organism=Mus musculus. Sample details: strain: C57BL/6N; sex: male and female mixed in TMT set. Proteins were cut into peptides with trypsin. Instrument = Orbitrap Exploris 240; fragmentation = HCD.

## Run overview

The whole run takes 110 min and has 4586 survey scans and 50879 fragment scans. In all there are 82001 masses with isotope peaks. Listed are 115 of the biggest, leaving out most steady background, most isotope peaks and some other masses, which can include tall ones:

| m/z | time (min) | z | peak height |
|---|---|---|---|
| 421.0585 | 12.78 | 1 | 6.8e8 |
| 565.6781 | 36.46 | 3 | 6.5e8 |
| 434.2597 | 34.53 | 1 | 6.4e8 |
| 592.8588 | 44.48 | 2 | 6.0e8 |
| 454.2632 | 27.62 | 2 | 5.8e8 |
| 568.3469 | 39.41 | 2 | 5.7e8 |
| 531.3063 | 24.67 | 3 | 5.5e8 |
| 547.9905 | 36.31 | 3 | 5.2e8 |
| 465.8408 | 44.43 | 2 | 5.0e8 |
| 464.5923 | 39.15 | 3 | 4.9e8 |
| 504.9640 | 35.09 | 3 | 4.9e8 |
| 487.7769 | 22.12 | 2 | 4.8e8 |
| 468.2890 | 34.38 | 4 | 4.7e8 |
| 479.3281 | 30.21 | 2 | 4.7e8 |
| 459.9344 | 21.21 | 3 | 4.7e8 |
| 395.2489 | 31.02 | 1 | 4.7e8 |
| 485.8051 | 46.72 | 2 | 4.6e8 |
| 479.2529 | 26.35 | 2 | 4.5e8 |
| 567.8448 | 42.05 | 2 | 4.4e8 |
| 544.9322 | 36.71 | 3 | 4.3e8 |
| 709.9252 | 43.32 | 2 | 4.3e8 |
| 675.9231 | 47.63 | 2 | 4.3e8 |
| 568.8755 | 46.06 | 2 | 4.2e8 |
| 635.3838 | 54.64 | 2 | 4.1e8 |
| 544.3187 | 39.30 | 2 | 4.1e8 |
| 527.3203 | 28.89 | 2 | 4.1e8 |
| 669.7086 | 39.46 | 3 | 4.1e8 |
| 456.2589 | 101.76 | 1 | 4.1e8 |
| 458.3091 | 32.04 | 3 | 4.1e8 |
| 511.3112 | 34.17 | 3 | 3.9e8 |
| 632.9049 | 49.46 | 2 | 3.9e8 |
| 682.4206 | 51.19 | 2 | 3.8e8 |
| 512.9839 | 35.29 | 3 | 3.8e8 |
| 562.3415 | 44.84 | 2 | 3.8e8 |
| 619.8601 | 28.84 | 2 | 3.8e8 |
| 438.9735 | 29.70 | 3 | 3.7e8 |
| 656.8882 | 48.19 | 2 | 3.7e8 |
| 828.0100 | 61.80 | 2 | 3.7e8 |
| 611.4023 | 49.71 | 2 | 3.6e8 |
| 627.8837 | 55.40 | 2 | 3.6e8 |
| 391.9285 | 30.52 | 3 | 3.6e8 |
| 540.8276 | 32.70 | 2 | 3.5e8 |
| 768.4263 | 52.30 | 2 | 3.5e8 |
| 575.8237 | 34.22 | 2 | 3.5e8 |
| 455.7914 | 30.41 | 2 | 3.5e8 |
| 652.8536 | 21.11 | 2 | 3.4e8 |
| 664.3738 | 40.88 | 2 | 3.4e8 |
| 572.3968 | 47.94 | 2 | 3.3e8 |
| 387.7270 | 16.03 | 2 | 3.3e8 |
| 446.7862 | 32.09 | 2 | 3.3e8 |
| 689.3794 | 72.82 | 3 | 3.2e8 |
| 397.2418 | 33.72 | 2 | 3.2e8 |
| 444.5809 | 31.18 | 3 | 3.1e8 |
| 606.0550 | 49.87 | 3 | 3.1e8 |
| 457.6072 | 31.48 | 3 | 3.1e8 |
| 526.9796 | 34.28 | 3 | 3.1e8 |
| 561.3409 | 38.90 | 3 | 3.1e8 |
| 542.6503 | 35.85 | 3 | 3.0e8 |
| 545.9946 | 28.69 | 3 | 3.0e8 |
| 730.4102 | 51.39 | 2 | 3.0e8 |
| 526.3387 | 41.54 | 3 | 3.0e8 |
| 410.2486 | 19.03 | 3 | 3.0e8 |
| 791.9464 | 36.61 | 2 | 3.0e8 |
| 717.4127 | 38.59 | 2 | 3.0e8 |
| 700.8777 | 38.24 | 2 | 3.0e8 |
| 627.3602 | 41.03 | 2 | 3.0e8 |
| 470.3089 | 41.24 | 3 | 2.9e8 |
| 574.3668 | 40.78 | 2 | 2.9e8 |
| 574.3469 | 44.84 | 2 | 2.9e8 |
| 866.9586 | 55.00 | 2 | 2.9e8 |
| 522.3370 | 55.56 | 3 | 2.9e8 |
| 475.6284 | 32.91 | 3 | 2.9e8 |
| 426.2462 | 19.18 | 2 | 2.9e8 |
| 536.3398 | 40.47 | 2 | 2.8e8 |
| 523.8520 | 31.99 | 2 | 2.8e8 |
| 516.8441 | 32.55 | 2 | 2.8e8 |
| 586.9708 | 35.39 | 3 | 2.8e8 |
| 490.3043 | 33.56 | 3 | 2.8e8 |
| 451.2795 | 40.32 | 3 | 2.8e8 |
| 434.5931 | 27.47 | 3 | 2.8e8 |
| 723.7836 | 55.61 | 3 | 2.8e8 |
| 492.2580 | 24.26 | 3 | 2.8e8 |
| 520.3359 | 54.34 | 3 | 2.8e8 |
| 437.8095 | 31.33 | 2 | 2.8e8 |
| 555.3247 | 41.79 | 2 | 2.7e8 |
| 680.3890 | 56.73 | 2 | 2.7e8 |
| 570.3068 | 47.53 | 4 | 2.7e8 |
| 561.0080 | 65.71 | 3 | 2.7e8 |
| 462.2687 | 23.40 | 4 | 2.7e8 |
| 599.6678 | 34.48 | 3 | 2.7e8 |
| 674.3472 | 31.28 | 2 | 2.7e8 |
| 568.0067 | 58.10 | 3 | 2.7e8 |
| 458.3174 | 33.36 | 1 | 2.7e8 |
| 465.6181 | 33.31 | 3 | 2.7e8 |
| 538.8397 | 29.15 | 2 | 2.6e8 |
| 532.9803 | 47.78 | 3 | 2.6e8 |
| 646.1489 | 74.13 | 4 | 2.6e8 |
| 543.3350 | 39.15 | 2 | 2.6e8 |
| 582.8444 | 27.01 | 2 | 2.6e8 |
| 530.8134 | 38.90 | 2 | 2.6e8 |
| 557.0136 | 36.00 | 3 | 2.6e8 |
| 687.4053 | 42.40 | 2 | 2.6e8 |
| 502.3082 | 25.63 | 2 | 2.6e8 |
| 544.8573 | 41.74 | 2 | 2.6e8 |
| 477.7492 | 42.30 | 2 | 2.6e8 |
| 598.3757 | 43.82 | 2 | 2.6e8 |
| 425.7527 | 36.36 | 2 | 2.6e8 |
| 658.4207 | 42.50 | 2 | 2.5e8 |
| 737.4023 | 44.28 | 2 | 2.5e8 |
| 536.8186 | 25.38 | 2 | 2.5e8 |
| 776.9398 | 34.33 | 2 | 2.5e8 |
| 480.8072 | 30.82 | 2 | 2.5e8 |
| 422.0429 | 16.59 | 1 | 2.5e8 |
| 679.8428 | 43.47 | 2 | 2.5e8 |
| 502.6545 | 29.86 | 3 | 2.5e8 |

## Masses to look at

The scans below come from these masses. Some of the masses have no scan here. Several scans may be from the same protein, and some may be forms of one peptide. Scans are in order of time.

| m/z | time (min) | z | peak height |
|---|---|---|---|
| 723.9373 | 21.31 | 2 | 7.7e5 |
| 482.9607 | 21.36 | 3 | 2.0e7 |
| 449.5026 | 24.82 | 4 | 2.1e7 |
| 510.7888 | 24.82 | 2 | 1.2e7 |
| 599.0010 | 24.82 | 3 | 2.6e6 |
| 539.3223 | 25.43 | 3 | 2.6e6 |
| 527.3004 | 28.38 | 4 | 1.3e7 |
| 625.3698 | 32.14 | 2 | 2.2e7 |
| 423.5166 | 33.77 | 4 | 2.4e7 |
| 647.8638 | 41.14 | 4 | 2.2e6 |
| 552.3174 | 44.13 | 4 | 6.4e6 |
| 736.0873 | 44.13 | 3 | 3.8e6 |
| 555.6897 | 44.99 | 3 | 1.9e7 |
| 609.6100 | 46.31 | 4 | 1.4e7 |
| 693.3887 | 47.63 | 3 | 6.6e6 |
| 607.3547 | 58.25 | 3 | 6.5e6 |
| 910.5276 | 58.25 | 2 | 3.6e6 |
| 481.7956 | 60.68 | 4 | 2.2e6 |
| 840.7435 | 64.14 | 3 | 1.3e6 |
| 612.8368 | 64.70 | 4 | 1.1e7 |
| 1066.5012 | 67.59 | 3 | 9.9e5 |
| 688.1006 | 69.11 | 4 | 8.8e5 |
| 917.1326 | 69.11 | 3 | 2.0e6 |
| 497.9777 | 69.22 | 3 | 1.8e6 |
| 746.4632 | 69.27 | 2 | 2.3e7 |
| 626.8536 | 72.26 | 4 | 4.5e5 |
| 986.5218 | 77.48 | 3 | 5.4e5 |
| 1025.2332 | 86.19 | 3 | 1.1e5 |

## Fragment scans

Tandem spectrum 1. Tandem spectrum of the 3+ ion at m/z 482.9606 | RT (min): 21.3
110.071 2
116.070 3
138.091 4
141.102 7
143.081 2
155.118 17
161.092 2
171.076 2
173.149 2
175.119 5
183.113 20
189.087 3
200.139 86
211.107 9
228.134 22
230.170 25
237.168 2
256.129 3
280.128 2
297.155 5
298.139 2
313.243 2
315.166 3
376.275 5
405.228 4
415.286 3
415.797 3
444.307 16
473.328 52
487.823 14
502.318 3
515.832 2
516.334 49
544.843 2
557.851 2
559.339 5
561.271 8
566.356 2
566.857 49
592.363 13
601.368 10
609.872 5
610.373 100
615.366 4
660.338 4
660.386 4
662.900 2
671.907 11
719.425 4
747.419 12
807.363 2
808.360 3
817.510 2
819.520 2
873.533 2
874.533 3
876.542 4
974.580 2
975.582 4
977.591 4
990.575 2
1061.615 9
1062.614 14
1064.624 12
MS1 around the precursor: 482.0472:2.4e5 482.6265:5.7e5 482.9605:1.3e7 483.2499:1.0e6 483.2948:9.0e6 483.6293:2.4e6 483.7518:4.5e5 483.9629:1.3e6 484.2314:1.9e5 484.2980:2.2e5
Proposed peptide: NLSTGSGK(+229.16)PK(+229.16), probability 99%
Protein: Glycine N-acyltransferase (Glyat, Q91XE0)
Fragment matches: 610.373 [y8++] | 200.139 [a2+] | 473.328 [y2+] | 566.857 [y7++] | 516.334 [y6++] | 230.170 [tag ion] | 228.134 [b2+] | 444.307 [y4++] | 487.823 [y5++] | 601.368 [y8-H2O++] | 211.107 [b2-NH3+] | 376.275 [y1+] | 297.155 [b3-H2O+] | 559.339 [internal GSGK(+229.16)] | 315.166 [b3+] | 415.797 [y3++] | 502.318 [internal SGK(+229.16)] | 415.286 [internal GK(+229.16)] | 189.087 [internal ST] | 161.092 [internal ST-CO] | 557.851 [y7-H2O++] | 171.076 [internal ST-H2O] | 298.139 [b3-NH3+] | 237.168 [y2++]

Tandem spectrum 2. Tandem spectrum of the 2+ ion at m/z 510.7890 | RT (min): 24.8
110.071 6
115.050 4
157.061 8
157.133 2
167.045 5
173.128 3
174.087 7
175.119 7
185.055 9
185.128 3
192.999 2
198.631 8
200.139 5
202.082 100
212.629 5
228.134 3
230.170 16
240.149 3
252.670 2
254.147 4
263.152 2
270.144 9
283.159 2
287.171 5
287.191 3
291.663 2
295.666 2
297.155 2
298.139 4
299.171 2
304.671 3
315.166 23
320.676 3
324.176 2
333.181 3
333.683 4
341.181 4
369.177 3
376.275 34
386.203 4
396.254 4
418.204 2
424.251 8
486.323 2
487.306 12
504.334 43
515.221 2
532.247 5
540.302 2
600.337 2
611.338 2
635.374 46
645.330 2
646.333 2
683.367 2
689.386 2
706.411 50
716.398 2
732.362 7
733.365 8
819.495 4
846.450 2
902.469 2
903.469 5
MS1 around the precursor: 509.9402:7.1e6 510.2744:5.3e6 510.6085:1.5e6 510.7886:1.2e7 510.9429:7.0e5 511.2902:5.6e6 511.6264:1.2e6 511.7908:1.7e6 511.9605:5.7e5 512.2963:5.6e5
Proposed peptide: SNIAMQK(+229.16), probability 98%
Protein: Glycine N-acyltransferase (Glyat, Q91XE0)
Fragment matches: 202.082 [b2+] | 706.411 [y4+] | 635.374 [y3+] | 504.334 [y2+] | 376.275 [y1+] | 315.166 [b3+] | 230.170 [tag ion] | 487.306 [y2-NH3+] | 185.055 [b2-NH3+] | 174.087 [a2+] | 200.139 [internal NI-CO] | 287.171 [a3+] | 386.203 [b4+] | 298.139 [b3-NH3+] | 819.495 [y5+] | 228.134 [internal NI] | 185.128 [internal IA] | 369.177 [b4-NH3+] | 157.133 [internal IA-CO] | 486.323 [y2-H2O+] | 689.386 [y4-NH3+] | 299.171 [internal NIA] | 297.155 [b3-H2O+]

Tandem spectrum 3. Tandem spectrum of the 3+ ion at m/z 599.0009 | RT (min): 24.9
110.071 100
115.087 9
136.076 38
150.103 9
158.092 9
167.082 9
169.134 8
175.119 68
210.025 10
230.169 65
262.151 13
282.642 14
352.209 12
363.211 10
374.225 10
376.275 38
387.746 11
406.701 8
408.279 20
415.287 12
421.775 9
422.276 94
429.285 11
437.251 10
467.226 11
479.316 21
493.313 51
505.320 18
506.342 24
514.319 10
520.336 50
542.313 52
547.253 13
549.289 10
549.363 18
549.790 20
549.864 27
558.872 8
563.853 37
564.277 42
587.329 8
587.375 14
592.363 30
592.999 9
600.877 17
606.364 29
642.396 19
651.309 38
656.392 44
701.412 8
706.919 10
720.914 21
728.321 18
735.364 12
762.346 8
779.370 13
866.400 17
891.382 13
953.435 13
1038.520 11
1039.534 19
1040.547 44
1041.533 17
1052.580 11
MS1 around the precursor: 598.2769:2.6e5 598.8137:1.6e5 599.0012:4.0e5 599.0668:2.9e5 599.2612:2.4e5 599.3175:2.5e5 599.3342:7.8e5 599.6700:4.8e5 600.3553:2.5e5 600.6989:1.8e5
Proposed peptide: (+229.16)-RGYPVYSHTEK(+229.16), probability 95%
Protein: Glycine N-acyltransferase (Glyat, Q91XE0)
Fragment matches: 110.071 [Imm-H] | 230.169 [tag ion] | 376.275 [y1+] | 136.076 [Imm-Y] | 606.364 [b3+] | 505.320 [y2+] | 352.209 [b4++] | 1052.580 [b7+] | 363.211 [y4-H2O++] | 592.999 [p-H2O+++]

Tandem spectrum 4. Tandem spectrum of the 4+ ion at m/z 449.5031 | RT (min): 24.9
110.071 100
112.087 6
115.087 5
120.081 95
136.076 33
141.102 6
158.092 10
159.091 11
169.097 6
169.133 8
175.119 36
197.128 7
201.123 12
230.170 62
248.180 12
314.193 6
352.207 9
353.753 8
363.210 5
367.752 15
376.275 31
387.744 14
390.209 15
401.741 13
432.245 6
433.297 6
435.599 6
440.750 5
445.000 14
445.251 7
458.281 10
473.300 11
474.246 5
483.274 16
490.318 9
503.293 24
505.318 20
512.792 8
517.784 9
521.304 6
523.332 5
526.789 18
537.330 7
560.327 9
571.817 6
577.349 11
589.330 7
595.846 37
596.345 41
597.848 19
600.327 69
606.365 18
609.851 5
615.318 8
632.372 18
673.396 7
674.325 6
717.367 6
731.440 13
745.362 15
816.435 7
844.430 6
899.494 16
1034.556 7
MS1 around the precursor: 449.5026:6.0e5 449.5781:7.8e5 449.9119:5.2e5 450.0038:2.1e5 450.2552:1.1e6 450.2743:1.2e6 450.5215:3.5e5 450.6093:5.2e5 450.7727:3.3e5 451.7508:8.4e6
The same neutral mass as scan 3, at another charge and at about the same time. The peaks in common include that scan's b4++, y1+ and y2+.
Proposed peptide: (+229.16)-RGYPVYSHTEK(+229.16), probability 99%
Protein: Glycine N-acyltransferase (Glyat, Q91XE0)
Fragment matches: 110.071 [Imm-H] | 230.170 [tag ion] | 136.076 [Imm-Y] | 376.275 [y1+] | 505.318 [y2+] | 526.789 [b7++] | 483.274 [b6++] | 445.000 [p-H2O++++] | 401.741 [b5++] | 517.784 [b7-H2O++] | 352.207 [b4++] | 445.251 [p-NH3++++] | 589.330 [b3-NH3+] | 1034.556 [b7-H2O+] | 112.087 [Imm-R-NH3] | 363.210 [y4-H2O++]

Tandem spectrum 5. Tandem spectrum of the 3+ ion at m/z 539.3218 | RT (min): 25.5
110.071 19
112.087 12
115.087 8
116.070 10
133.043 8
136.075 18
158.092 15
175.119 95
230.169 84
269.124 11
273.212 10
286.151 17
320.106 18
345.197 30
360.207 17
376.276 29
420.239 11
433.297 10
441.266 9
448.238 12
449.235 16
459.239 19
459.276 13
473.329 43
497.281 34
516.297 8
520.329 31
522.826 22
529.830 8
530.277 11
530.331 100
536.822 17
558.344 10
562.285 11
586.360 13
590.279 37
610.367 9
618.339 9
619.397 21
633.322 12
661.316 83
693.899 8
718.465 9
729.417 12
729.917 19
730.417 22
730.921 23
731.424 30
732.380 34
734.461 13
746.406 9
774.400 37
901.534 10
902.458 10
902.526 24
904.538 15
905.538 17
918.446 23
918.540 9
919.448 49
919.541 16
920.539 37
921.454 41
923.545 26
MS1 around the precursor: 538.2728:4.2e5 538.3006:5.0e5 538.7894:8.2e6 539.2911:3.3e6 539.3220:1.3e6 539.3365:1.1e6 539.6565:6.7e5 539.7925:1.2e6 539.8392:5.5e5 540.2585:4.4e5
Proposed peptide: unassigned
Part of the spectrum fits: (+229.16)-DNMALQR/2 at m/z 538.79, with 175.119 [y1+] | 459.239 [b2+] | 590.279 [b3+] | 618.339 [y5+] | 661.316 [b4+] | 732.380 [y6+] | 774.400 [b5+] | 902.458 [b6+]

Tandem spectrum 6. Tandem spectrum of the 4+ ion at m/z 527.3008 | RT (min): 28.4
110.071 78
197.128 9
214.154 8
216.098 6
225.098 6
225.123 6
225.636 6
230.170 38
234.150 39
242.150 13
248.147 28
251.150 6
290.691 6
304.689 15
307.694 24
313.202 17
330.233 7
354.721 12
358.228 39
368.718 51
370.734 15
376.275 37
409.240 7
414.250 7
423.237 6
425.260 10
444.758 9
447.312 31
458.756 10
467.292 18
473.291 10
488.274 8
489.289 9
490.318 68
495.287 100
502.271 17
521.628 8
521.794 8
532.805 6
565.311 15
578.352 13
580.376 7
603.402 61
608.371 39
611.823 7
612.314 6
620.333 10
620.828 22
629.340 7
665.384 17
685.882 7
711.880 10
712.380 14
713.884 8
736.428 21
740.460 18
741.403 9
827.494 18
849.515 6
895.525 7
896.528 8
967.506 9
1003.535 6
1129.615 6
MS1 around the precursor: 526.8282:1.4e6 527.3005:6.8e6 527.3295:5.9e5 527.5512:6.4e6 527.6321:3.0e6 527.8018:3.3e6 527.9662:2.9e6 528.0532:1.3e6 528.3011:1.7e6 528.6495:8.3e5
Proposed peptide: (+229.16)-QHLQIQSSQSHLNK(+229.16), probability 99%
Protein: Glycine N-acyltransferase (Glyat, Q91XE0)
Fragment matches: 495.287 [b2+] | 110.071 [Imm-H] | 490.318 [y2+] | 603.402 [y3+] | 368.718 [b4++] | 608.371 [b3+] | 358.228 [b1+] | 230.170 [tag ion] | 376.275 [y1+] | 248.147 [b2++] | 620.828 [y9-NH3++] | 736.428 [b4+] | 740.460 [y4+] | 827.494 [y5+] | 467.292 [a2+] | 370.734 [y4++] | 565.311 [y8++] | 304.689 [b3++] | 242.150 [internal LQ] | 620.333 [y9-H2O++] | 425.260 [b5++] | 473.291 [y2-NH3+] | 489.289 [b6++] | 741.403 [y11-NH3++] | 521.794 [y7++] | 214.154 [internal LQ-CO] | 685.882 [y10++] | 330.233 [a1+] | 414.250 [y5++] | 629.340 [y9++] | 580.376 [a3+] | 849.515 [b5+] | 1129.615 [y8+] | 216.098 [internal QS] | 532.805 [b7++] | 225.098 [internal SH] | 251.150 [internal HL]
Probably co-isolated: (+229.16)-RLDSGSASMAK(+229.16)/3 at m/z 527.63, with 447.312 [y2+] | 578.352 [y3+] | 665.384 [y4+] | 967.506 [y8+] | 1003.535 [b8+]

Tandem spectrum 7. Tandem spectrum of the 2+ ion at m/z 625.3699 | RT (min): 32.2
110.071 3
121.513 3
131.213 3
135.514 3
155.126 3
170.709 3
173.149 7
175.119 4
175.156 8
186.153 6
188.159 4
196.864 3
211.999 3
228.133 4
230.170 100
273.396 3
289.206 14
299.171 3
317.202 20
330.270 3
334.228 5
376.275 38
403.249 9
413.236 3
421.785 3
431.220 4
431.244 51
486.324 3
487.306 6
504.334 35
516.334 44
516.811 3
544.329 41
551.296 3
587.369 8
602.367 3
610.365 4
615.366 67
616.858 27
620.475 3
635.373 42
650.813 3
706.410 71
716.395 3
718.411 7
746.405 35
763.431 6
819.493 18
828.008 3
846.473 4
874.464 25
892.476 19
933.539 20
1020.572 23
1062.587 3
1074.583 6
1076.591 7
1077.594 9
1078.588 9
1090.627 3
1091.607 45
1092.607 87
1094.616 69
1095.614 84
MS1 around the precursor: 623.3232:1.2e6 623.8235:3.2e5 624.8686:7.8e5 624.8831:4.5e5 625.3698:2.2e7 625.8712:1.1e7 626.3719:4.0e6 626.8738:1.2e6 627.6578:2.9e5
Relative to scan 2, this peptide measures about 229.16 Da heavier. The peaks in common include scan 2's y1+, y2+, y3+, y4+ and y5+. Moved by the same mass: that scan's b2+ to 431.244, b3+ to 544.329, b4+ to 615.366.
Proposed peptide: (+229.16)-SNIAMQK(+229.16), probability 99%
Protein: Glycine N-acyltransferase (Glyat, Q91XE0)
Fragment matches: 230.170 [tag ion] | 706.410 [y4+] | 615.366 [b4+] | 431.244 [b2+] | 516.334 [a3+] | 635.373 [y3+] | 544.329 [b3+] | 376.275 [y1+] | 504.334 [y2+] | 746.405 [b5+] | 616.858 [p-NH3++] | 874.464 [b6+] | 317.202 [b1+] | 933.539 [y6+] | 819.493 [y5+] | 289.206 [a1+] | 403.249 [a2+] | 587.369 [a4+] | 718.411 [a5+] | 487.306 [y2-NH3+] | 846.473 [a6+] | 228.133 [internal NI] | 299.171 [internal NIA] | 413.236 [b2-H2O+] | 486.324 [y2-H2O+]

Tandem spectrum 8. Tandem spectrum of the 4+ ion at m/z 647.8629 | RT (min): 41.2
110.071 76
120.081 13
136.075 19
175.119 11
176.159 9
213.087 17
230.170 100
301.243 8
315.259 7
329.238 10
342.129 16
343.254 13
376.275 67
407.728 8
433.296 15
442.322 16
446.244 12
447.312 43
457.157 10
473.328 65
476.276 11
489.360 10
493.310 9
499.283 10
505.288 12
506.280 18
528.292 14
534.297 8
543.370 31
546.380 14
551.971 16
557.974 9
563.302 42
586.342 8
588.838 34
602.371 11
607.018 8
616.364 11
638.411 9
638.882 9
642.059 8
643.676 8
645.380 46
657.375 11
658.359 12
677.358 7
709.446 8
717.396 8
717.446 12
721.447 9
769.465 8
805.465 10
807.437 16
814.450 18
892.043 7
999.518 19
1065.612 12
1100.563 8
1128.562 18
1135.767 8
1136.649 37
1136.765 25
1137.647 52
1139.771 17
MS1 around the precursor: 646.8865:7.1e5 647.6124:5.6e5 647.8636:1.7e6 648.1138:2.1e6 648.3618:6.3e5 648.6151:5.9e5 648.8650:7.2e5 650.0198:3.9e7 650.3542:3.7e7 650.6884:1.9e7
Proposed peptide: (+229.16)-K(+229.16)EMISELHSSAAEGNVAK(+229.16), probability 99%
Protein: NAD-capped RNA hydrolase NUDT12 (Nudt12, Q9DCN1)
Fragment matches: 230.170 [tag ion] | 110.071 [Imm-H] | 376.275 [y1+] | 645.380 [b7++] | 447.312 [y2+] | 588.838 [b6++] | 546.380 [y3+] | 717.446 [y5+] | 505.288 [b9+++] | 476.276 [b8+++] | 557.974 [b11+++] | 643.676 [b14+++] | 534.297 [b10+++]

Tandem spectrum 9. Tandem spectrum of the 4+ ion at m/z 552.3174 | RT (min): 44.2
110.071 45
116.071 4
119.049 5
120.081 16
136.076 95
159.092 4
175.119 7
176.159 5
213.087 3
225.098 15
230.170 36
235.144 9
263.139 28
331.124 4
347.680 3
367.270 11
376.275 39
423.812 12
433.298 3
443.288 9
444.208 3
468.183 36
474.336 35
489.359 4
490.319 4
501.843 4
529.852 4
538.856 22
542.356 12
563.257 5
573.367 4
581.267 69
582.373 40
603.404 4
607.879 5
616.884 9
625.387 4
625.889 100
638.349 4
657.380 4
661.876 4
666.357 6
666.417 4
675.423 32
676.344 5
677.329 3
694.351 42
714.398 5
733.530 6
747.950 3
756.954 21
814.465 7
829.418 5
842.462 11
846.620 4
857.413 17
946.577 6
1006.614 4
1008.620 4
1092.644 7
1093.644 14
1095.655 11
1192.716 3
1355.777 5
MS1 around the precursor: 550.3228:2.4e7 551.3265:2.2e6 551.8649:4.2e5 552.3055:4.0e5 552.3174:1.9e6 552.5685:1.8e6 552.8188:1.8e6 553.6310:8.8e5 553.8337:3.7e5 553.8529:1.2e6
Proposed peptide: HSENILYVSSETIK(+229.16)K(+229.16), probability 99%
Protein: Glycine N-acyltransferase (Glyat, Q91XE0)
Fragment matches: 625.889 [y7++] | 136.076 [Imm-Y] | 581.267 [b5+] | 110.071 [Imm-H] | 694.351 [b6+] | 582.373 [y6++] | 376.275 [y1+] | 230.170 [tag ion] | 468.183 [b4+] | 474.336 [y4++] | 675.423 [y8++] | 263.139 [internal YV] | 538.856 [y5++] | 756.954 [y9++] | 857.413 [b7+] | 225.098 [b2+] | 423.812 [y3++] | 367.270 [y2++] | 235.144 [internal YV-CO] | 616.884 [y7-H2O++] | 666.357 [a6+] | 733.530 [y2+] | 829.418 [a7+] | 676.344 [b6-H2O+] | 563.257 [b5-H2O+] | 331.124 [internal SEN] | 846.620 [y3+] | 666.417 [y8-H2O++] | 529.852 [y5-H2O++] | 573.367 [y6-H2O++] | 347.680 [b6++] | 677.329 [b6-NH3+] | 444.208 [internal SENI] | 747.950 [y9-H2O++]

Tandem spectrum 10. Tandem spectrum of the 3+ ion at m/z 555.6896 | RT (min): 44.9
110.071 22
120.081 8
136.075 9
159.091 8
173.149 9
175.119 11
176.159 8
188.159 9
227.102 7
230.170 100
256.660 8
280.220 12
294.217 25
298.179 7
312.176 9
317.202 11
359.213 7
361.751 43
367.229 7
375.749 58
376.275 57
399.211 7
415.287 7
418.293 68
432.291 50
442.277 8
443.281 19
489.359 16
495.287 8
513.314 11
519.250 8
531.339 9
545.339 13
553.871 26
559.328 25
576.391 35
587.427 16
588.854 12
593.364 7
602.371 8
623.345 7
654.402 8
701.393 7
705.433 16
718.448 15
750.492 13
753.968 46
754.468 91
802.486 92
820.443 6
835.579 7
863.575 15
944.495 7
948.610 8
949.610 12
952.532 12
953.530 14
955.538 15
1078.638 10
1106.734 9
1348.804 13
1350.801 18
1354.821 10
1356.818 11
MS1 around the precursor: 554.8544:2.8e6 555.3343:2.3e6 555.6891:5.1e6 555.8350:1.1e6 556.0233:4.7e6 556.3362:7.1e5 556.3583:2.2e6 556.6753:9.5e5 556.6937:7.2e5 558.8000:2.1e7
Proposed peptide: (+229.16)-K(+229.16)YLPESLK(+229.16), probability 99%
Protein: Glycine N-acyltransferase (Glyat, Q91XE0) (or a close relative)
Fragment matches: 230.170 [tag ion] | 802.486 [y5+] | 375.749 [b2++] | 376.275 [y1+] | 432.291 [b3++] | 576.391 [y3+] | 294.217 [b1++] | 705.433 [y4+] | 587.427 [b1+] | 489.359 [y2+] | 863.575 [b3+] | 545.339 [b5++] | 750.492 [b2+] | 588.854 [b6++] | 1078.638 [y7+] | 136.075 [Imm-Y] | 835.579 [a3+]

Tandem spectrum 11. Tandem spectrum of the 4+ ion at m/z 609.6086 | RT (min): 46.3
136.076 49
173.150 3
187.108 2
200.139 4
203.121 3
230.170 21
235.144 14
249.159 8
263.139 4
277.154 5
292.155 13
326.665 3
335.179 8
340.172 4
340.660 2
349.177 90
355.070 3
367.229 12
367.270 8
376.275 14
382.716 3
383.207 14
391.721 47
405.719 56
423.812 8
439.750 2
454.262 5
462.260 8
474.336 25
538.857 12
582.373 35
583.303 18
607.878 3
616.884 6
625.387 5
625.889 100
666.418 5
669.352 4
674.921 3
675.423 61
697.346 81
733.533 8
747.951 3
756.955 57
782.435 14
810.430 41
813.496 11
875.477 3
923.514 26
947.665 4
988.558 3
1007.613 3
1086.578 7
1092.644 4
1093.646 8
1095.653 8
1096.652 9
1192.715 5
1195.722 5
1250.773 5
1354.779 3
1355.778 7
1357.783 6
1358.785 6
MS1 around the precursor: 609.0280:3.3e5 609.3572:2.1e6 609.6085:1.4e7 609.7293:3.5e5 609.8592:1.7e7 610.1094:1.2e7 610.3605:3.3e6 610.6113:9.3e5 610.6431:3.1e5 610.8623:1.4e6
Compared with scan 9, this peptide measures about 229.16 Da heavier. Recurring here: that scan's y2++, y3++, y4++, y5++, y6++, y7++, y8++ and y9++. Moved by the same mass, divided by the ion's charge: scan 9's b2+ to 454.262, b4+ to 697.346, b5+ to 810.430, b6+ to 923.514, b6++ to 462.260.
Proposed peptide: (+229.16)-HSENILYVSSETIK(+229.16)K(+229.16), probability 99%
Protein: Glycine N-acyltransferase (Glyat, Q91XE0)
Fragment matches: 625.889 [y7++] | 349.177 [b4++] | 697.346 [b4+] | 675.423 [y8++] | 756.955 [y9++] | 405.719 [b5++] | 136.076 [Imm-Y] | 810.430 [b5+] | 582.373 [y6++] | 923.514 [b6+] | 474.336 [y4++] | 230.170 [tag ion] | 583.303 [b3+] | 782.435 [a5+] | 235.144 [internal YV-CO] | 376.275 [y1+] | 292.155 [b3++] | 538.857 [y5++] | 367.229 [b1+] | 813.496 [y10++] | 249.159 [internal LY-CO] | 462.260 [b6++] | 733.533 [y2+] | 367.270 [y2++] | 423.812 [y3++] | 1086.578 [b7+] | 616.884 [y7-H2O++] | 277.154 [internal LY] | 666.418 [y8-H2O++] | 1250.773 [y7+] | 454.262 [b2+] | 340.172 [b4-H2O++] | 669.352 [a4+] | 947.665 [y4+] | 263.139 [internal YV] | 747.951 [y9-H2O++] | 340.660 [b4-NH3++] | 187.108 [internal VS]

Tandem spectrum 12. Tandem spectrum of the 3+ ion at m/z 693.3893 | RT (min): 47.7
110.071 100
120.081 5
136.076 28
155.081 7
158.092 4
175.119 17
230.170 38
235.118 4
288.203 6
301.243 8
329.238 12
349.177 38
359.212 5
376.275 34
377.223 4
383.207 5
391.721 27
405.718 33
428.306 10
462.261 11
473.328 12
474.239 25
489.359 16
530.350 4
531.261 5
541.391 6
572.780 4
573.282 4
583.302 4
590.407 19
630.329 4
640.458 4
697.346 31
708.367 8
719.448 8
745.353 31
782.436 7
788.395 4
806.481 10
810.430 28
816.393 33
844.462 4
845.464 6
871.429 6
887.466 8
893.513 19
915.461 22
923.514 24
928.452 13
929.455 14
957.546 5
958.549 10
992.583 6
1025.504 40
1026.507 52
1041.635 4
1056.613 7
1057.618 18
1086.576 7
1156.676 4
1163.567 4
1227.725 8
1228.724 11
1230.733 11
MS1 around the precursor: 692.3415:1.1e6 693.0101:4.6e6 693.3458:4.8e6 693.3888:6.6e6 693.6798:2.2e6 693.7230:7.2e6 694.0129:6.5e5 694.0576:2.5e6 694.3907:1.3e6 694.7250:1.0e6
Compared with scan 11, the neutral mass is about 357.26 Da lighter. The peaks in common include that scan's b4+, b4++, b5+, b5++, b6+, b6++, b7+ and y1+. Shifted by that mass: scan 11's y4+ to 590.407 (y3+ here), y7+ to 893.513 (y6+ here).
Proposed peptide: (+229.16)-HSENILYVSSETIK(+229.16), probability 99%
Protein: Glycine N-acyltransferase (Glyat, Q91XE0)
Fragment matches: 110.071 [Imm-H] | 230.170 [tag ion] | 349.177 [b4++] | 376.275 [y1+] | 405.718 [b5++] | 697.346 [b4+] | 810.430 [b5+] | 136.076 [Imm-Y] | 923.514 [b6+] | 590.407 [y3+] | 893.513 [y6+] | 489.359 [y2+] | 462.261 [b6++] | 806.481 [y5+] | 719.448 [y4+] | 1086.576 [b7+] | 782.436 [a5+] | 992.583 [y7+] | 583.302 [b3+]
Probably co-isolated: (+229.16)-VVLVTGAGGGLGR/2 at m/z 692.93, with 175.119 [y1+] | 428.306 [b2+] | 541.391 [b3+] | 640.458 [b4+] | 844.462 [y10+] | 957.546 [y11+] | 1056.613 [y12+]

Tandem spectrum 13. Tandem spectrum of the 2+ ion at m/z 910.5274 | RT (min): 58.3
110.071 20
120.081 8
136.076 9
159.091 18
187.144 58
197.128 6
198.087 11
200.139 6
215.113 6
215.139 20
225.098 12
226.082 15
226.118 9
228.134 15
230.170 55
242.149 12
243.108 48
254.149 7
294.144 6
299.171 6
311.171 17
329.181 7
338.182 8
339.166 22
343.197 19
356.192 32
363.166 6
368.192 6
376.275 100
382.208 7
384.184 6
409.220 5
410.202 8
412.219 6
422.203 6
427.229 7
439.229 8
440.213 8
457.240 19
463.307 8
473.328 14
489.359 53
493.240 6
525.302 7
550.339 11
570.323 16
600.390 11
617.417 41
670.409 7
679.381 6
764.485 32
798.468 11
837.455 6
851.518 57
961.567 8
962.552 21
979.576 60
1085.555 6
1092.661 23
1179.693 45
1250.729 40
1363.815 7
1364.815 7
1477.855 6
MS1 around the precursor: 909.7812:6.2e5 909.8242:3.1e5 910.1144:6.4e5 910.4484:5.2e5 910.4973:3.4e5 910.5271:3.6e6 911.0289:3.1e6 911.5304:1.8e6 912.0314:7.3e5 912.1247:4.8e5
Proposed peptide: TIQNLASIQSFQIK(+229.16), probability 99%
Protein: Glycine N-acyltransferase (Glyat, Q91XE0)
Fragment matches: 376.275 [y1+] | 979.576 [y6+] | 187.144 [a2+] | 851.518 [y5+] | 230.170 [tag ion] | 489.359 [y2+] | 243.108 [internal QN] | 1179.693 [y8+] | 617.417 [y3+] | 1250.729 [y9+] | 356.192 [internal IQN] | 764.485 [y4+] | 1092.661 [y7+] | 962.552 [y6-NH3+] | 215.139 [b2+] | 457.240 [b4+] | 343.197 [b3+] | 311.171 [internal SIQ-H2O] | 570.323 [b5+] | 228.134 [internal NL] | 242.149 [internal IQ] | 600.390 [y3-NH3+] | 120.081 [Imm-F] | 440.213 [b4-NH3+] | 961.567 [y6-H2O+] | 439.229 [b4-H2O+] | 1364.815 [y10+ M+1] | 329.181 [internal SIQ] | 1363.815 [y10+] | 427.229 [internal QNLA] | 197.128 [b2-H2O+] | 200.139 [internal NL-CO] | 299.171 [internal NLA] | 215.113 [internal QN-CO] | 1477.855 [y11+] | 363.166 [internal QSF]

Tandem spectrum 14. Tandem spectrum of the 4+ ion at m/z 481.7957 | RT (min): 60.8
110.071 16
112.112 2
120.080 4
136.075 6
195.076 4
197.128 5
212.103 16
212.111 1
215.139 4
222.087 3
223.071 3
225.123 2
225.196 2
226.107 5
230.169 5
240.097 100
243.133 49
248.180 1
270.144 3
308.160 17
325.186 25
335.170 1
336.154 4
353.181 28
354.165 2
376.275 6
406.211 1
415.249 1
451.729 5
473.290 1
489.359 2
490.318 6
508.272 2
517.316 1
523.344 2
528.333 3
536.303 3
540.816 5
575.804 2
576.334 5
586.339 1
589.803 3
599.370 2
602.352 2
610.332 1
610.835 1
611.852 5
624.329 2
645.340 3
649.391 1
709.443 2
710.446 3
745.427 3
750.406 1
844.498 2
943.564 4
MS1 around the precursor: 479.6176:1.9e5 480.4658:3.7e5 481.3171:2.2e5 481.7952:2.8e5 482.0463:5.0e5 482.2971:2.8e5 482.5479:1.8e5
Proposed peptide: (+229.16)-LSSLDVVHAALVNK(+229.16), probability 90%
Protein: Glycine N-acyltransferase (Glyat, Q91XE0)
Fragment matches: 110.071 [Imm-H] | 376.275 [y1+] | 490.318 [y2+] | 230.169 [tag ion] | 576.334 [b9++] | 540.816 [b8++] | 611.852 [b10++] | 943.564 [b7+] | 745.427 [b5+] | 844.498 [b6+] | 473.290 [y2-NH3+] | 517.316 [b3+]

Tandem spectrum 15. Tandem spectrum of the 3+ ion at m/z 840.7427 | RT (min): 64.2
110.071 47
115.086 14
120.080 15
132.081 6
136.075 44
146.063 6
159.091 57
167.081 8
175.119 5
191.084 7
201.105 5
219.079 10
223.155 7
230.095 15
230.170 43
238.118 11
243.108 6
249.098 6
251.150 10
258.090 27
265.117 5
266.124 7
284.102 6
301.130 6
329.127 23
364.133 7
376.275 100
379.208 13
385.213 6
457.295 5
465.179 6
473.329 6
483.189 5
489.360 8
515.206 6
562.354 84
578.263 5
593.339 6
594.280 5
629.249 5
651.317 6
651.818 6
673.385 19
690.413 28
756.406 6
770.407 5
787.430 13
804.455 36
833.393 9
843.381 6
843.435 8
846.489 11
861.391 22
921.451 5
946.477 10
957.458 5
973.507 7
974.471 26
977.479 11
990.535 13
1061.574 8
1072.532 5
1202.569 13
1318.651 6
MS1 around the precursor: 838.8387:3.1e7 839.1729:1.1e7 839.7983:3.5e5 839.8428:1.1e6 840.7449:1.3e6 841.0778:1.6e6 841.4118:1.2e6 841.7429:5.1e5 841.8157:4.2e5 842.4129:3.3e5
Proposed peptide: MSYTLQHLPMPC(+57.02)AWNQWK(+229.16), probability 99%
Protein: Glycine N-acyltransferase (Glyat, Q91XE0)
Fragment matches: 376.275 [y1+] | 562.354 [y2+] | 159.091 [Imm-W] | 110.071 [Imm-H] | 136.075 [Imm-Y] | 230.170 [tag ion] | 804.455 [y4+] | 690.413 [y3+] | 258.090 [internal PC(+57.02)] | 974.471 [b8+] | 329.127 [internal PC(+57.02)A] | 861.391 [b7+] | 673.385 [y3-NH3+] | 230.095 [internal PC(+57.02)-CO] | 787.430 [y4-NH3+] | 379.208 [internal LQH] | 990.535 [y5+] | 1202.569 [b10+] | 946.477 [a8+] | 219.079 [b2+] | 251.150 [internal HL] | 833.393 [a7+] | 1061.574 [y6+] | 364.133 [b3-H2O+] | 266.124 [internal QH] | 191.084 [a2+] | 973.507 [y5-NH3+] | 223.155 [internal HL-CO] | 1318.651 [y8+] | 843.381 [b7-H2O+] | 301.130 [internal WN] | 243.108 [internal NQ] | 515.206 [internal PC(+57.02)AW] | 651.818 [y8-NH3++ M+1] | 651.317 [y8-NH3++] | 465.179 [b4-H2O+] | 483.189 [b4+] | 629.249 [internal PC(+57.02)AWN] | 578.263 [b5-H2O+] | 265.117 [internal YT]

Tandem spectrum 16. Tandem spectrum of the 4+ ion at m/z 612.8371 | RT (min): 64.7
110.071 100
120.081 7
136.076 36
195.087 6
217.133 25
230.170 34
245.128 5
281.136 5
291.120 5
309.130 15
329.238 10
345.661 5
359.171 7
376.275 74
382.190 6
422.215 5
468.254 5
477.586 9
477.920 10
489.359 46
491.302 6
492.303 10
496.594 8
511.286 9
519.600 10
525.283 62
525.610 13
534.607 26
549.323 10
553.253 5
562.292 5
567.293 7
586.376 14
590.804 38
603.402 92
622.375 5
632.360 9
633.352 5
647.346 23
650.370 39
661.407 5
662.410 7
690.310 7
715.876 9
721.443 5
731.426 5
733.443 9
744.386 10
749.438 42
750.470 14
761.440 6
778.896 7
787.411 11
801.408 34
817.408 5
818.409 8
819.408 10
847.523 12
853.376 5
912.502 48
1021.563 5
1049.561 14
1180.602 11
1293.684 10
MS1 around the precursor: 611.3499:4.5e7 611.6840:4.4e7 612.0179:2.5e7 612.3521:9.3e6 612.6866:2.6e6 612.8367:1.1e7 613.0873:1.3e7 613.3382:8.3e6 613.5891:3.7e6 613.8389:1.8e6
Proposed peptide: (+229.16)-VYGTVYHMIHGNPFNLK(+229.16), probability 99%
Protein: Glycine N-acyltransferase (Glyat, Q91XE0)
Fragment matches: 110.071 [Imm-H] | 603.402 [y3+] | 376.275 [y1+] | 525.283 [b7++] | 912.502 [b6+] | 489.359 [y2+] | 749.438 [b5+] | 650.370 [b4+] | 590.804 [b8++] | 136.076 [Imm-Y] | 230.170 [tag ion] | 801.408 [b12++] | 534.607 [b12+++] | 217.133 [internal PF-CO] | 647.346 [b9++] | 309.130 [internal HGN] | 750.470 [y4+] | 1049.561 [b7+] | 586.376 [y3-NH3+] | 847.523 [y5+] | 1180.602 [b8+] | 549.323 [b3+] | 1293.684 [b9+] | 477.920 [b10+++ M+1] | 492.303 [b2+] | 744.386 [b11++] | 329.238 [b1+] | 632.360 [b4-H2O+] | 715.876 [b10++] | 733.443 [y4-NH3+] | 477.586 [b10+++] | 496.594 [b11+++] | 359.171 [internal NPF] | 120.081 [Imm-F] | 382.190 [internal HMI] | 195.087 [internal HG] | 422.215 [internal IHGN] | 721.443 [a5+] | 622.375 [a4+] | 1021.563 [a7+] | 245.128 [internal PF] | 731.426 [b5-H2O+]

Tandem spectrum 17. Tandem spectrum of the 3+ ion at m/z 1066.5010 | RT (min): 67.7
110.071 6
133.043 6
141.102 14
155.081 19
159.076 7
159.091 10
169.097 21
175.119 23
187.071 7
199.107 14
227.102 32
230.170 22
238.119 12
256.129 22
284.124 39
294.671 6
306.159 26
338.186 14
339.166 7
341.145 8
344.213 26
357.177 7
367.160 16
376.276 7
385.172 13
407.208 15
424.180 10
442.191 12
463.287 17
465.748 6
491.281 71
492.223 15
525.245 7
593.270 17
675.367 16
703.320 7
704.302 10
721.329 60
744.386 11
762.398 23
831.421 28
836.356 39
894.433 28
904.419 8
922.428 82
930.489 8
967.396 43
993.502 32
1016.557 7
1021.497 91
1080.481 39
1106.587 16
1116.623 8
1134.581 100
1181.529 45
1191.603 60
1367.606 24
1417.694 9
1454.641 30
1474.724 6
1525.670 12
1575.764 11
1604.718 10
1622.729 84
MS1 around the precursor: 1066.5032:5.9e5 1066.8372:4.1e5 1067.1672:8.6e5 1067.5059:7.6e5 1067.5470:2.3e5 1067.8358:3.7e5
Proposed peptide: (+229.16)-NFPSSC(+57.02)VLGPEGTPASWTLMDQTGEMR, probability 99%
Protein: Glycine N-acyltransferase (Glyat, Q91XE0)
Fragment matches: 1134.581 [b8+] | 1021.497 [b7+] | 1622.729 [y14+] | 922.428 [b6+] | 491.281 [b2+] | 1191.603 [b9+] | 721.329 [y6+] | 1181.529 [y10+] | 967.396 [y8+] | 284.124 [internal GPE] | 836.356 [y7+] | 1080.481 [y9+] | 227.102 [internal PE] | 993.502 [a7+] | 1454.641 [y12+] | 894.433 [a6+] | 344.213 [b1+] | 306.159 [y2+] | 1367.606 [y11+] | 175.119 [y1+] | 762.398 [b5+] | 256.129 [internal GTP] | 230.170 [tag ion] | 169.097 [internal PA] | 155.081 [internal GP] | 593.270 [y5+] | 463.287 [a2+] | 675.367 [b4+] | 1106.587 [a8+] | 492.223 [y4+] | 199.107 [internal TP] | 141.102 [internal PA-CO] | 385.172 [internal PEGT] | 238.119 [internal GTP-H2O] | 1525.670 [y13+] | 1575.764 [b13+] | 744.386 [b5-H2O+] | 704.302 [y6-NH3+] | 1604.718 [y14-H2O+] | 159.091 [Imm-W] | 1417.694 [b11+] | 341.145 [internal GPEG] | 904.419 [b6-H2O+] | 703.320 [y6-H2O+] | 187.071 [internal EG] | 357.177 [internal TPAS] | 159.076 [internal GT] | 133.043 [Imm-C(cam)] | 1474.724 [b12+]

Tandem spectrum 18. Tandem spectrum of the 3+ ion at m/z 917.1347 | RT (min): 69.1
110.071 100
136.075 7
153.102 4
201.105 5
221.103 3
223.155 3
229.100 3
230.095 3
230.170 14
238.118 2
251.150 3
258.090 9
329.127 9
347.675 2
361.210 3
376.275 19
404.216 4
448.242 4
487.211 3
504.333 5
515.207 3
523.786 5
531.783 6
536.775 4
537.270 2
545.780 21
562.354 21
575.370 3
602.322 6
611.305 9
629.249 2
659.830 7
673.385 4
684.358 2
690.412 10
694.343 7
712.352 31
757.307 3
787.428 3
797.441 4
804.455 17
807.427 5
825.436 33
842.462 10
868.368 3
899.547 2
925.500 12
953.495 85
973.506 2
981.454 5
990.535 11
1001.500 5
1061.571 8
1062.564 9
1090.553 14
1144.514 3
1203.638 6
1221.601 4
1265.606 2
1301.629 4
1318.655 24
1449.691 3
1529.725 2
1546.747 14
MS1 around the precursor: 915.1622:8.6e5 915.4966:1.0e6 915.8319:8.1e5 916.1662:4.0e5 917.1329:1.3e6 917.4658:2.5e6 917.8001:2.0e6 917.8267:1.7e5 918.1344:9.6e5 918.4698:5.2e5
Compared with scan 15, this peptide measures about 229.18 Da heavier. Recurring here: scan 15's y1+, y2+, y3+, y4+, y5+, y6+ and y8+. Moved by the same mass: scan 15's b4+ to 712.352, b7+ to 1090.553, b8+ to 1203.638.
Proposed peptide: (+229.16)-MSYTLQHLPMPC(+57.02)AWNQWK(+229.16), probability 99%
Protein: Glycine N-acyltransferase (Glyat, Q91XE0)
Fragment matches: 110.071 [Imm-H] | 953.495 [b6+] | 825.436 [b5+] | 712.352 [b4+] | 1318.655 [y8+] | 545.780 [b7++] | 562.354 [y2+] | 376.275 [y1+] | 804.455 [y4+] | 1546.747 [y10+] | 230.170 [tag ion] | 1090.553 [b7+] | 925.500 [a6+] | 990.535 [y5+] | 690.412 [y3+] | 258.090 [internal PC(+57.02)] | 329.127 [internal PC(+57.02)A] | 1062.564 [a7+] | 611.305 [b3+] | 1061.571 [y6+] | 694.343 [b4-H2O+] | 659.830 [y8++] | 136.075 [Imm-Y] | 602.322 [b8++] | 1203.638 [b8+] | 807.427 [b5-H2O+] | 201.105 [internal PM-CO] | 797.441 [a5+] | 1221.601 [y7+] | 536.775 [b7-H2O++] | 1301.629 [y8-NH3+] | 673.385 [y3-NH3+] | 448.242 [b2+] | 230.095 [internal PC(+57.02)-CO] | 223.155 [internal HL-CO] | 757.307 [internal PC(+57.02)AWNQ] | 251.150 [internal HL] | 1449.691 [y9+] | 361.210 [b1+] | 787.428 [y4-NH3+] | 515.207 [internal PC(+57.02)AW] | 229.100 [internal PM] | 629.249 [internal PC(+57.02)AWN] | 684.358 [a4+] | 1529.725 [y10-NH3+] | 537.270 [b7-NH3++] | 973.506 [y5-NH3+]

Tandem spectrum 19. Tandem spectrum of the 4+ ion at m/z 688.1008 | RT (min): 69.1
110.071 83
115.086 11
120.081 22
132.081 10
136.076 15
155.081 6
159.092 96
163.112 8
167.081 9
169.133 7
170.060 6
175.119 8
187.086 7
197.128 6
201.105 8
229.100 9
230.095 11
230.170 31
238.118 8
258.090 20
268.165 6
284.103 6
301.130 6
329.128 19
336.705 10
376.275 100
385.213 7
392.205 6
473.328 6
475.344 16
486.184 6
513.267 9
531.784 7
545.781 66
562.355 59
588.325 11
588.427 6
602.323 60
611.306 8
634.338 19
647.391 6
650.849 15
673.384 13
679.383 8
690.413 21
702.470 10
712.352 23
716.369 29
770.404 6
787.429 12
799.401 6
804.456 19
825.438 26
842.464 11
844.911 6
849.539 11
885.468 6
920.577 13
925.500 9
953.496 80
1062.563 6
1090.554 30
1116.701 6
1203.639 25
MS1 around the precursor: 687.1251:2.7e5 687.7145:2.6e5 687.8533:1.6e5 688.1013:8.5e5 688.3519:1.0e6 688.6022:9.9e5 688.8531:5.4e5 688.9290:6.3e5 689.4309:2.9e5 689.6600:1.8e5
The same neutral mass as scan 18, at another charge and at about the same time. Recurring here: that scan's b7+, b7++, b8+, b8++, y1+, y2+, y3+ and y4+.
Proposed peptide: (+229.16)-MSYTLQHLPMPC(+57.02)AWNQWK(+229.16), probability 99%
Protein: Glycine N-acyltransferase (Glyat, Q91XE0)
Fragment matches: 376.275 [y1+] | 159.092 [Imm-W] | 110.071 [Imm-H] | 953.496 [b6+] | 545.781 [b7++] | 602.323 [b8++] | 562.355 [y2+] | 230.170 [tag ion] | 1090.554 [b7+] | 716.369 [b10++] | 825.438 [b5+] | 1203.639 [b8+] | 712.352 [b4+] | 690.413 [y3+] | 258.090 [internal PC(+57.02)] | 804.456 [y4+] | 329.128 [internal PC(+57.02)A] | 136.076 [Imm-Y] | 650.849 [b9++] | 673.384 [y3-NH3+] | 787.429 [y4-NH3+] | 230.095 [internal PC(+57.02)-CO] | 229.100 [internal PM] | 925.500 [a6+] | 201.105 [internal PM-CO] | 611.306 [b3+] | 844.911 [b12++] | 1062.563 [a7+] | 486.184 [internal PMPC(+57.02)] | 301.130 [internal WN]

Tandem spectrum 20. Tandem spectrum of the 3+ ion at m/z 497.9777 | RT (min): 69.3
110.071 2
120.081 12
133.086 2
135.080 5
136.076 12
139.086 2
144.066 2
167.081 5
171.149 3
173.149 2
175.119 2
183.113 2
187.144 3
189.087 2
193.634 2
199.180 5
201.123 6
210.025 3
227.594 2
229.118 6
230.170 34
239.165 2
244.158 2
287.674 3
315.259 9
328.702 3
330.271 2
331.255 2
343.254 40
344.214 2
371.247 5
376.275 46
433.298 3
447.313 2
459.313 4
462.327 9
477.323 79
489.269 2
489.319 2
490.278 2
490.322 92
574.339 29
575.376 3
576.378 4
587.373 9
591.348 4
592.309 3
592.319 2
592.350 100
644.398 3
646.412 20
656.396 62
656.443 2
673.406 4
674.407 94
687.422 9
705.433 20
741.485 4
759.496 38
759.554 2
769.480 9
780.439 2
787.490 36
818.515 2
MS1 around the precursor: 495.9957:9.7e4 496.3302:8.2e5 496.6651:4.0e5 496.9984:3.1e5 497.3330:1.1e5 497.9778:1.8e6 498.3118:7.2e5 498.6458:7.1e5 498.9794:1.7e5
Proposed peptide: (+229.16)-LFPSLLDTK(+229.16), probability 99%
Protein: Glycine N-acyltransferase (Glyat, Q91XE0)
Fragment matches: 592.350 [y3+] | 674.407 [b4+] | 490.322 [b2+] | 477.323 [y2+] | 656.396 [b4-H2O+] | 376.275 [y1+] | 343.254 [b1+] | 759.496 [a5+] | 787.490 [b5+] | 230.170 [tag ion] | 574.339 [y3-H2O+] | 705.433 [y4+] | 646.412 [a4+] | 120.081 [Imm-F] | 315.259 [a1+] | 769.480 [b5-H2O+] | 687.422 [y4-H2O+] | 587.373 [b3+] | 462.327 [a2+] | 229.118 [internal LD] | 201.123 [internal SL] | 459.313 [y2-H2O+] | 287.674 [y3-H2O++] | 239.165 [y2++] | 183.113 [internal SL-H2O] | 818.515 [y5+] | 344.214 [y4-H2O++]

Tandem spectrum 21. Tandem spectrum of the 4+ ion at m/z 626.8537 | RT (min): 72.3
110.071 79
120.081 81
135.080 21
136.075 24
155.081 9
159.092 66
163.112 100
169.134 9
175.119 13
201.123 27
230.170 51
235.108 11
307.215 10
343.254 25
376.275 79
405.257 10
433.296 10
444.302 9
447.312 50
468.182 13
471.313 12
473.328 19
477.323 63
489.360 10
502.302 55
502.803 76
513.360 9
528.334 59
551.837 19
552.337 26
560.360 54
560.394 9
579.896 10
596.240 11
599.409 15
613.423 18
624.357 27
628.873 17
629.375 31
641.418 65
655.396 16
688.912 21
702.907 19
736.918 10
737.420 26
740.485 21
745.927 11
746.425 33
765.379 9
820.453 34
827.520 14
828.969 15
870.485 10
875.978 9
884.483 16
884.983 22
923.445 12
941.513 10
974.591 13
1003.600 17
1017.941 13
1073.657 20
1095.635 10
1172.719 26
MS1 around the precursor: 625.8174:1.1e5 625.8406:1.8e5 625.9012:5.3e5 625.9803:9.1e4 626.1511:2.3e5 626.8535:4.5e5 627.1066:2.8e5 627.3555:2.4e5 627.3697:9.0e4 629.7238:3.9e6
Proposed peptide: (+229.16)-LQGLVSFVVHSQDQIM(+15.99)TK(+229.16), probability 99%
Protein: Glycine N-acyltransferase (Glyat, Q91XE0)
Fragment matches: 120.081 [Imm-F] | 376.275 [y1+] | 110.071 [Imm-H] | 641.418 [b4+] | 477.323 [y2+] | 528.334 [b3+] | 560.360 [y3-CH4SO+] | 230.170 [tag ion] | 820.453 [b13++] | 624.357 [y3+] | 1172.719 [b9+] | 343.254 [b1+] | 884.983 [b14++ M+1] | 740.485 [b5+] | 1073.657 [b8+] | 613.423 [a4+] | 655.396 [b10++] | 884.483 [b14++] | 827.520 [b6+] | 974.591 [b7+] | 468.182 [internal HSQD] | 471.313 [b2+] | 875.978 [b14-NH3++]

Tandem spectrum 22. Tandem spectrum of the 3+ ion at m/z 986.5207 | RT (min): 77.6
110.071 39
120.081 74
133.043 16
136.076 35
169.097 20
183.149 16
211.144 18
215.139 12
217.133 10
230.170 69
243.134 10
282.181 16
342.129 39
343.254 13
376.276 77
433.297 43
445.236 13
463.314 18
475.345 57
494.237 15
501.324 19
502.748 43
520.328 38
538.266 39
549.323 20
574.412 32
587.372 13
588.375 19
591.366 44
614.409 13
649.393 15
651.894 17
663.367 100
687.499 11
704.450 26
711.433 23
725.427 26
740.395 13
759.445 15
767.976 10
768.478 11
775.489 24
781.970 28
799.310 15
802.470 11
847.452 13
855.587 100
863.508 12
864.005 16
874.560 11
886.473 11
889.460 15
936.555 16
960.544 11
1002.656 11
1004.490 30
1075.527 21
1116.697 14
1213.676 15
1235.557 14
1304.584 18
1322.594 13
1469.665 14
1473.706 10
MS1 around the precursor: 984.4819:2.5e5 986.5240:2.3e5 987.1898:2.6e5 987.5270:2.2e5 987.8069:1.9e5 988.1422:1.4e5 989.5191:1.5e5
Proposed peptide: (+229.16)-AFTNPEDAC(+57.02)SFITSANFPALVVK(+229.16), probability 99%
Protein: Trifunctional purine biosynthetic protein adenosine-3 (Gart, Q64737)
Fragment matches: 855.587 [y6+] | 663.367 [b4+] | 376.276 [y1+] | 120.081 [Imm-F] | 230.170 [tag ion] | 475.345 [y2+] | 342.129 [internal PED] | 574.412 [y3+] | 1004.490 [b7+] | 1075.527 [b8+] | 549.323 [b3+] | 1304.584 [b10-H2O+] | 133.043 [Imm-C(cam)] | 282.181 [internal PAL] | 889.460 [b6+] | 1235.557 [b9+] | 1469.665 [b11+] | 1116.697 [y8+] | 1322.594 [b10+] | 1002.656 [y7+] | 687.499 [y4+]

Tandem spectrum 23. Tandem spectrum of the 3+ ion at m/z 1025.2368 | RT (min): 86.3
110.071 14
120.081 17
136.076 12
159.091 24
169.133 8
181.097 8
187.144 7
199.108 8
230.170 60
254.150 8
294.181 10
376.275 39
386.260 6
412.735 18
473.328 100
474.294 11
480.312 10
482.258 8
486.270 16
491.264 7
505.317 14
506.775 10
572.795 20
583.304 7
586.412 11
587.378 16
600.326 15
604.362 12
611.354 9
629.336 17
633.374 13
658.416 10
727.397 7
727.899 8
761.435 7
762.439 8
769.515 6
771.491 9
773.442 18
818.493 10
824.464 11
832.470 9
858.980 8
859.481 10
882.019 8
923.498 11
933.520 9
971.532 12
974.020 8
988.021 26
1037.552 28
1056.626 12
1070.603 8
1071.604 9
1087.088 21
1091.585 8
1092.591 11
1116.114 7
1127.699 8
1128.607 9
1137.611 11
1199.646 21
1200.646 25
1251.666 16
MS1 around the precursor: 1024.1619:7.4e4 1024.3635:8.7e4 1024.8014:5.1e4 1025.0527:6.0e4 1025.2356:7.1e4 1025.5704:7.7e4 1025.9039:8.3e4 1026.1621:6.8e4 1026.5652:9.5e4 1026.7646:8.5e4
Proposed peptide: (+229.16)-ESHPTTVYLLFSDLNPLVTLGGNK(+229.16), probability 90%
Protein: NAD-capped RNA hydrolase NUDT12 (Nudt12, Q9DCN1)
Fragment matches: 230.170 [tag ion] | 376.275 [y1+] | 572.795 [b8++] | 120.081 [Imm-F] | 629.336 [b9++] | 110.071 [Imm-H] | 604.362 [y4+] | 136.076 [Imm-Y] | 818.493 [y6+] | 1128.607 [b18++] | 1127.699 [y9+] | 482.258 [b7-H2O++] | 491.264 [b7++] | 583.304 [b3+]

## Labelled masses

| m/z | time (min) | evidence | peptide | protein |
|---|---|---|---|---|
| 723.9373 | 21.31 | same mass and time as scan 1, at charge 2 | NLSTGSGK(+229.16)PK(+229.16) | Glyat |
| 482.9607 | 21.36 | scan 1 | NLSTGSGK(+229.16)PK(+229.16) | Glyat |
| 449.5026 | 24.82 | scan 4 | (+229.16)-RGYPVYSHTEK(+229.16) | Glyat |
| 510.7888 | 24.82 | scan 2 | SNIAMQK(+229.16) | Glyat |
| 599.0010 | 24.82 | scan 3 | (+229.16)-RGYPVYSHTEK(+229.16) | Glyat |
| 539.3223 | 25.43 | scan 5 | unknown | - |
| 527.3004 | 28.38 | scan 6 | (+229.16)-QHLQIQSSQSHLNK(+229.16) | Glyat |
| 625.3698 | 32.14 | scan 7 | (+229.16)-SNIAMQK(+229.16) | Glyat |
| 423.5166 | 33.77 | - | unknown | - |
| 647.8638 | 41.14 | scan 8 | (+229.16)-K(+229.16)EMISELHSSAAEGNVAK(+229.16) | Nudt12 |
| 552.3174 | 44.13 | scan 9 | HSENILYVSSETIK(+229.16)K(+229.16) | Glyat |
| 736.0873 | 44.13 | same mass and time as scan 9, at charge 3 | HSENILYVSSETIK(+229.16)K(+229.16) | Glyat |
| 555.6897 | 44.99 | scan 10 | (+229.16)-K(+229.16)YLPESLK(+229.16) | Glyat (or a close relative) |
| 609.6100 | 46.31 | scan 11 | (+229.16)-HSENILYVSSETIK(+229.16)K(+229.16) | Glyat |
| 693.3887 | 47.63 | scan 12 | (+229.16)-HSENILYVSSETIK(+229.16) | Glyat |
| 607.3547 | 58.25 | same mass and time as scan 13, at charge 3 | TIQNLASIQSFQIK(+229.16) | Glyat |
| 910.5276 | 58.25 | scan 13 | TIQNLASIQSFQIK(+229.16) | Glyat |
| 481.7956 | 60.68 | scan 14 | (+229.16)-LSSLDVVHAALVNK(+229.16) | Glyat |
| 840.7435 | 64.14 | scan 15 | MSYTLQHLPMPC(+57.02)AWNQWK(+229.16) | Glyat |
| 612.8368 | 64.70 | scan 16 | (+229.16)-VYGTVYHMIHGNPFNLK(+229.16) | Glyat |
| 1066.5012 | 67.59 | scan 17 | (+229.16)-NFPSSC(+57.02)VLGPEGTPASWTLMDQTGEMR | Glyat |
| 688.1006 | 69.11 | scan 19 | (+229.16)-MSYTLQHLPMPC(+57.02)AWNQWK(+229.16) | Glyat |
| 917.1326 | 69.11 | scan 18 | (+229.16)-MSYTLQHLPMPC(+57.02)AWNQWK(+229.16) | Glyat |
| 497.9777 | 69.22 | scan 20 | (+229.16)-LFPSLLDTK(+229.16) | Glyat |
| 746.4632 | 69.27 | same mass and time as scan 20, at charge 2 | (+229.16)-LFPSLLDTK(+229.16) | Glyat |
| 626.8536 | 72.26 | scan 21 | (+229.16)-LQGLVSFVVHSQDQIM(+15.99)TK(+229.16) | Glyat |
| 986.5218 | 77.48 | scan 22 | (+229.16)-AFTNPEDAC(+57.02)SFITSANFPALVVK(+229.16) | Gart |
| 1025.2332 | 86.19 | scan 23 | (+229.16)-ESHPTTVYLLFSDLNPLVTLGGNK(+229.16) | Nudt12 |

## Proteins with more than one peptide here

- Scans 1, 2, 3, 4, 6, 7, 9, 10, 11, 12, 13, 14, 15, 16, 17, 18, 19, 20 and 21: 14 peptides of Glycine N-acyltransferase (Glyat, Q91XE0). These scans cover residues 20-44, 100-161, 170-183, 203-229 and 239-292 of its 296 residues. 1 of the peptides could also come from a close relative.
- Scans 8 and 23: 2 peptides of NAD-capped RNA hydrolase NUDT12 (Nudt12, Q9DCN1). These scans cover residues 10-27 and 143-166 of its 462 residues.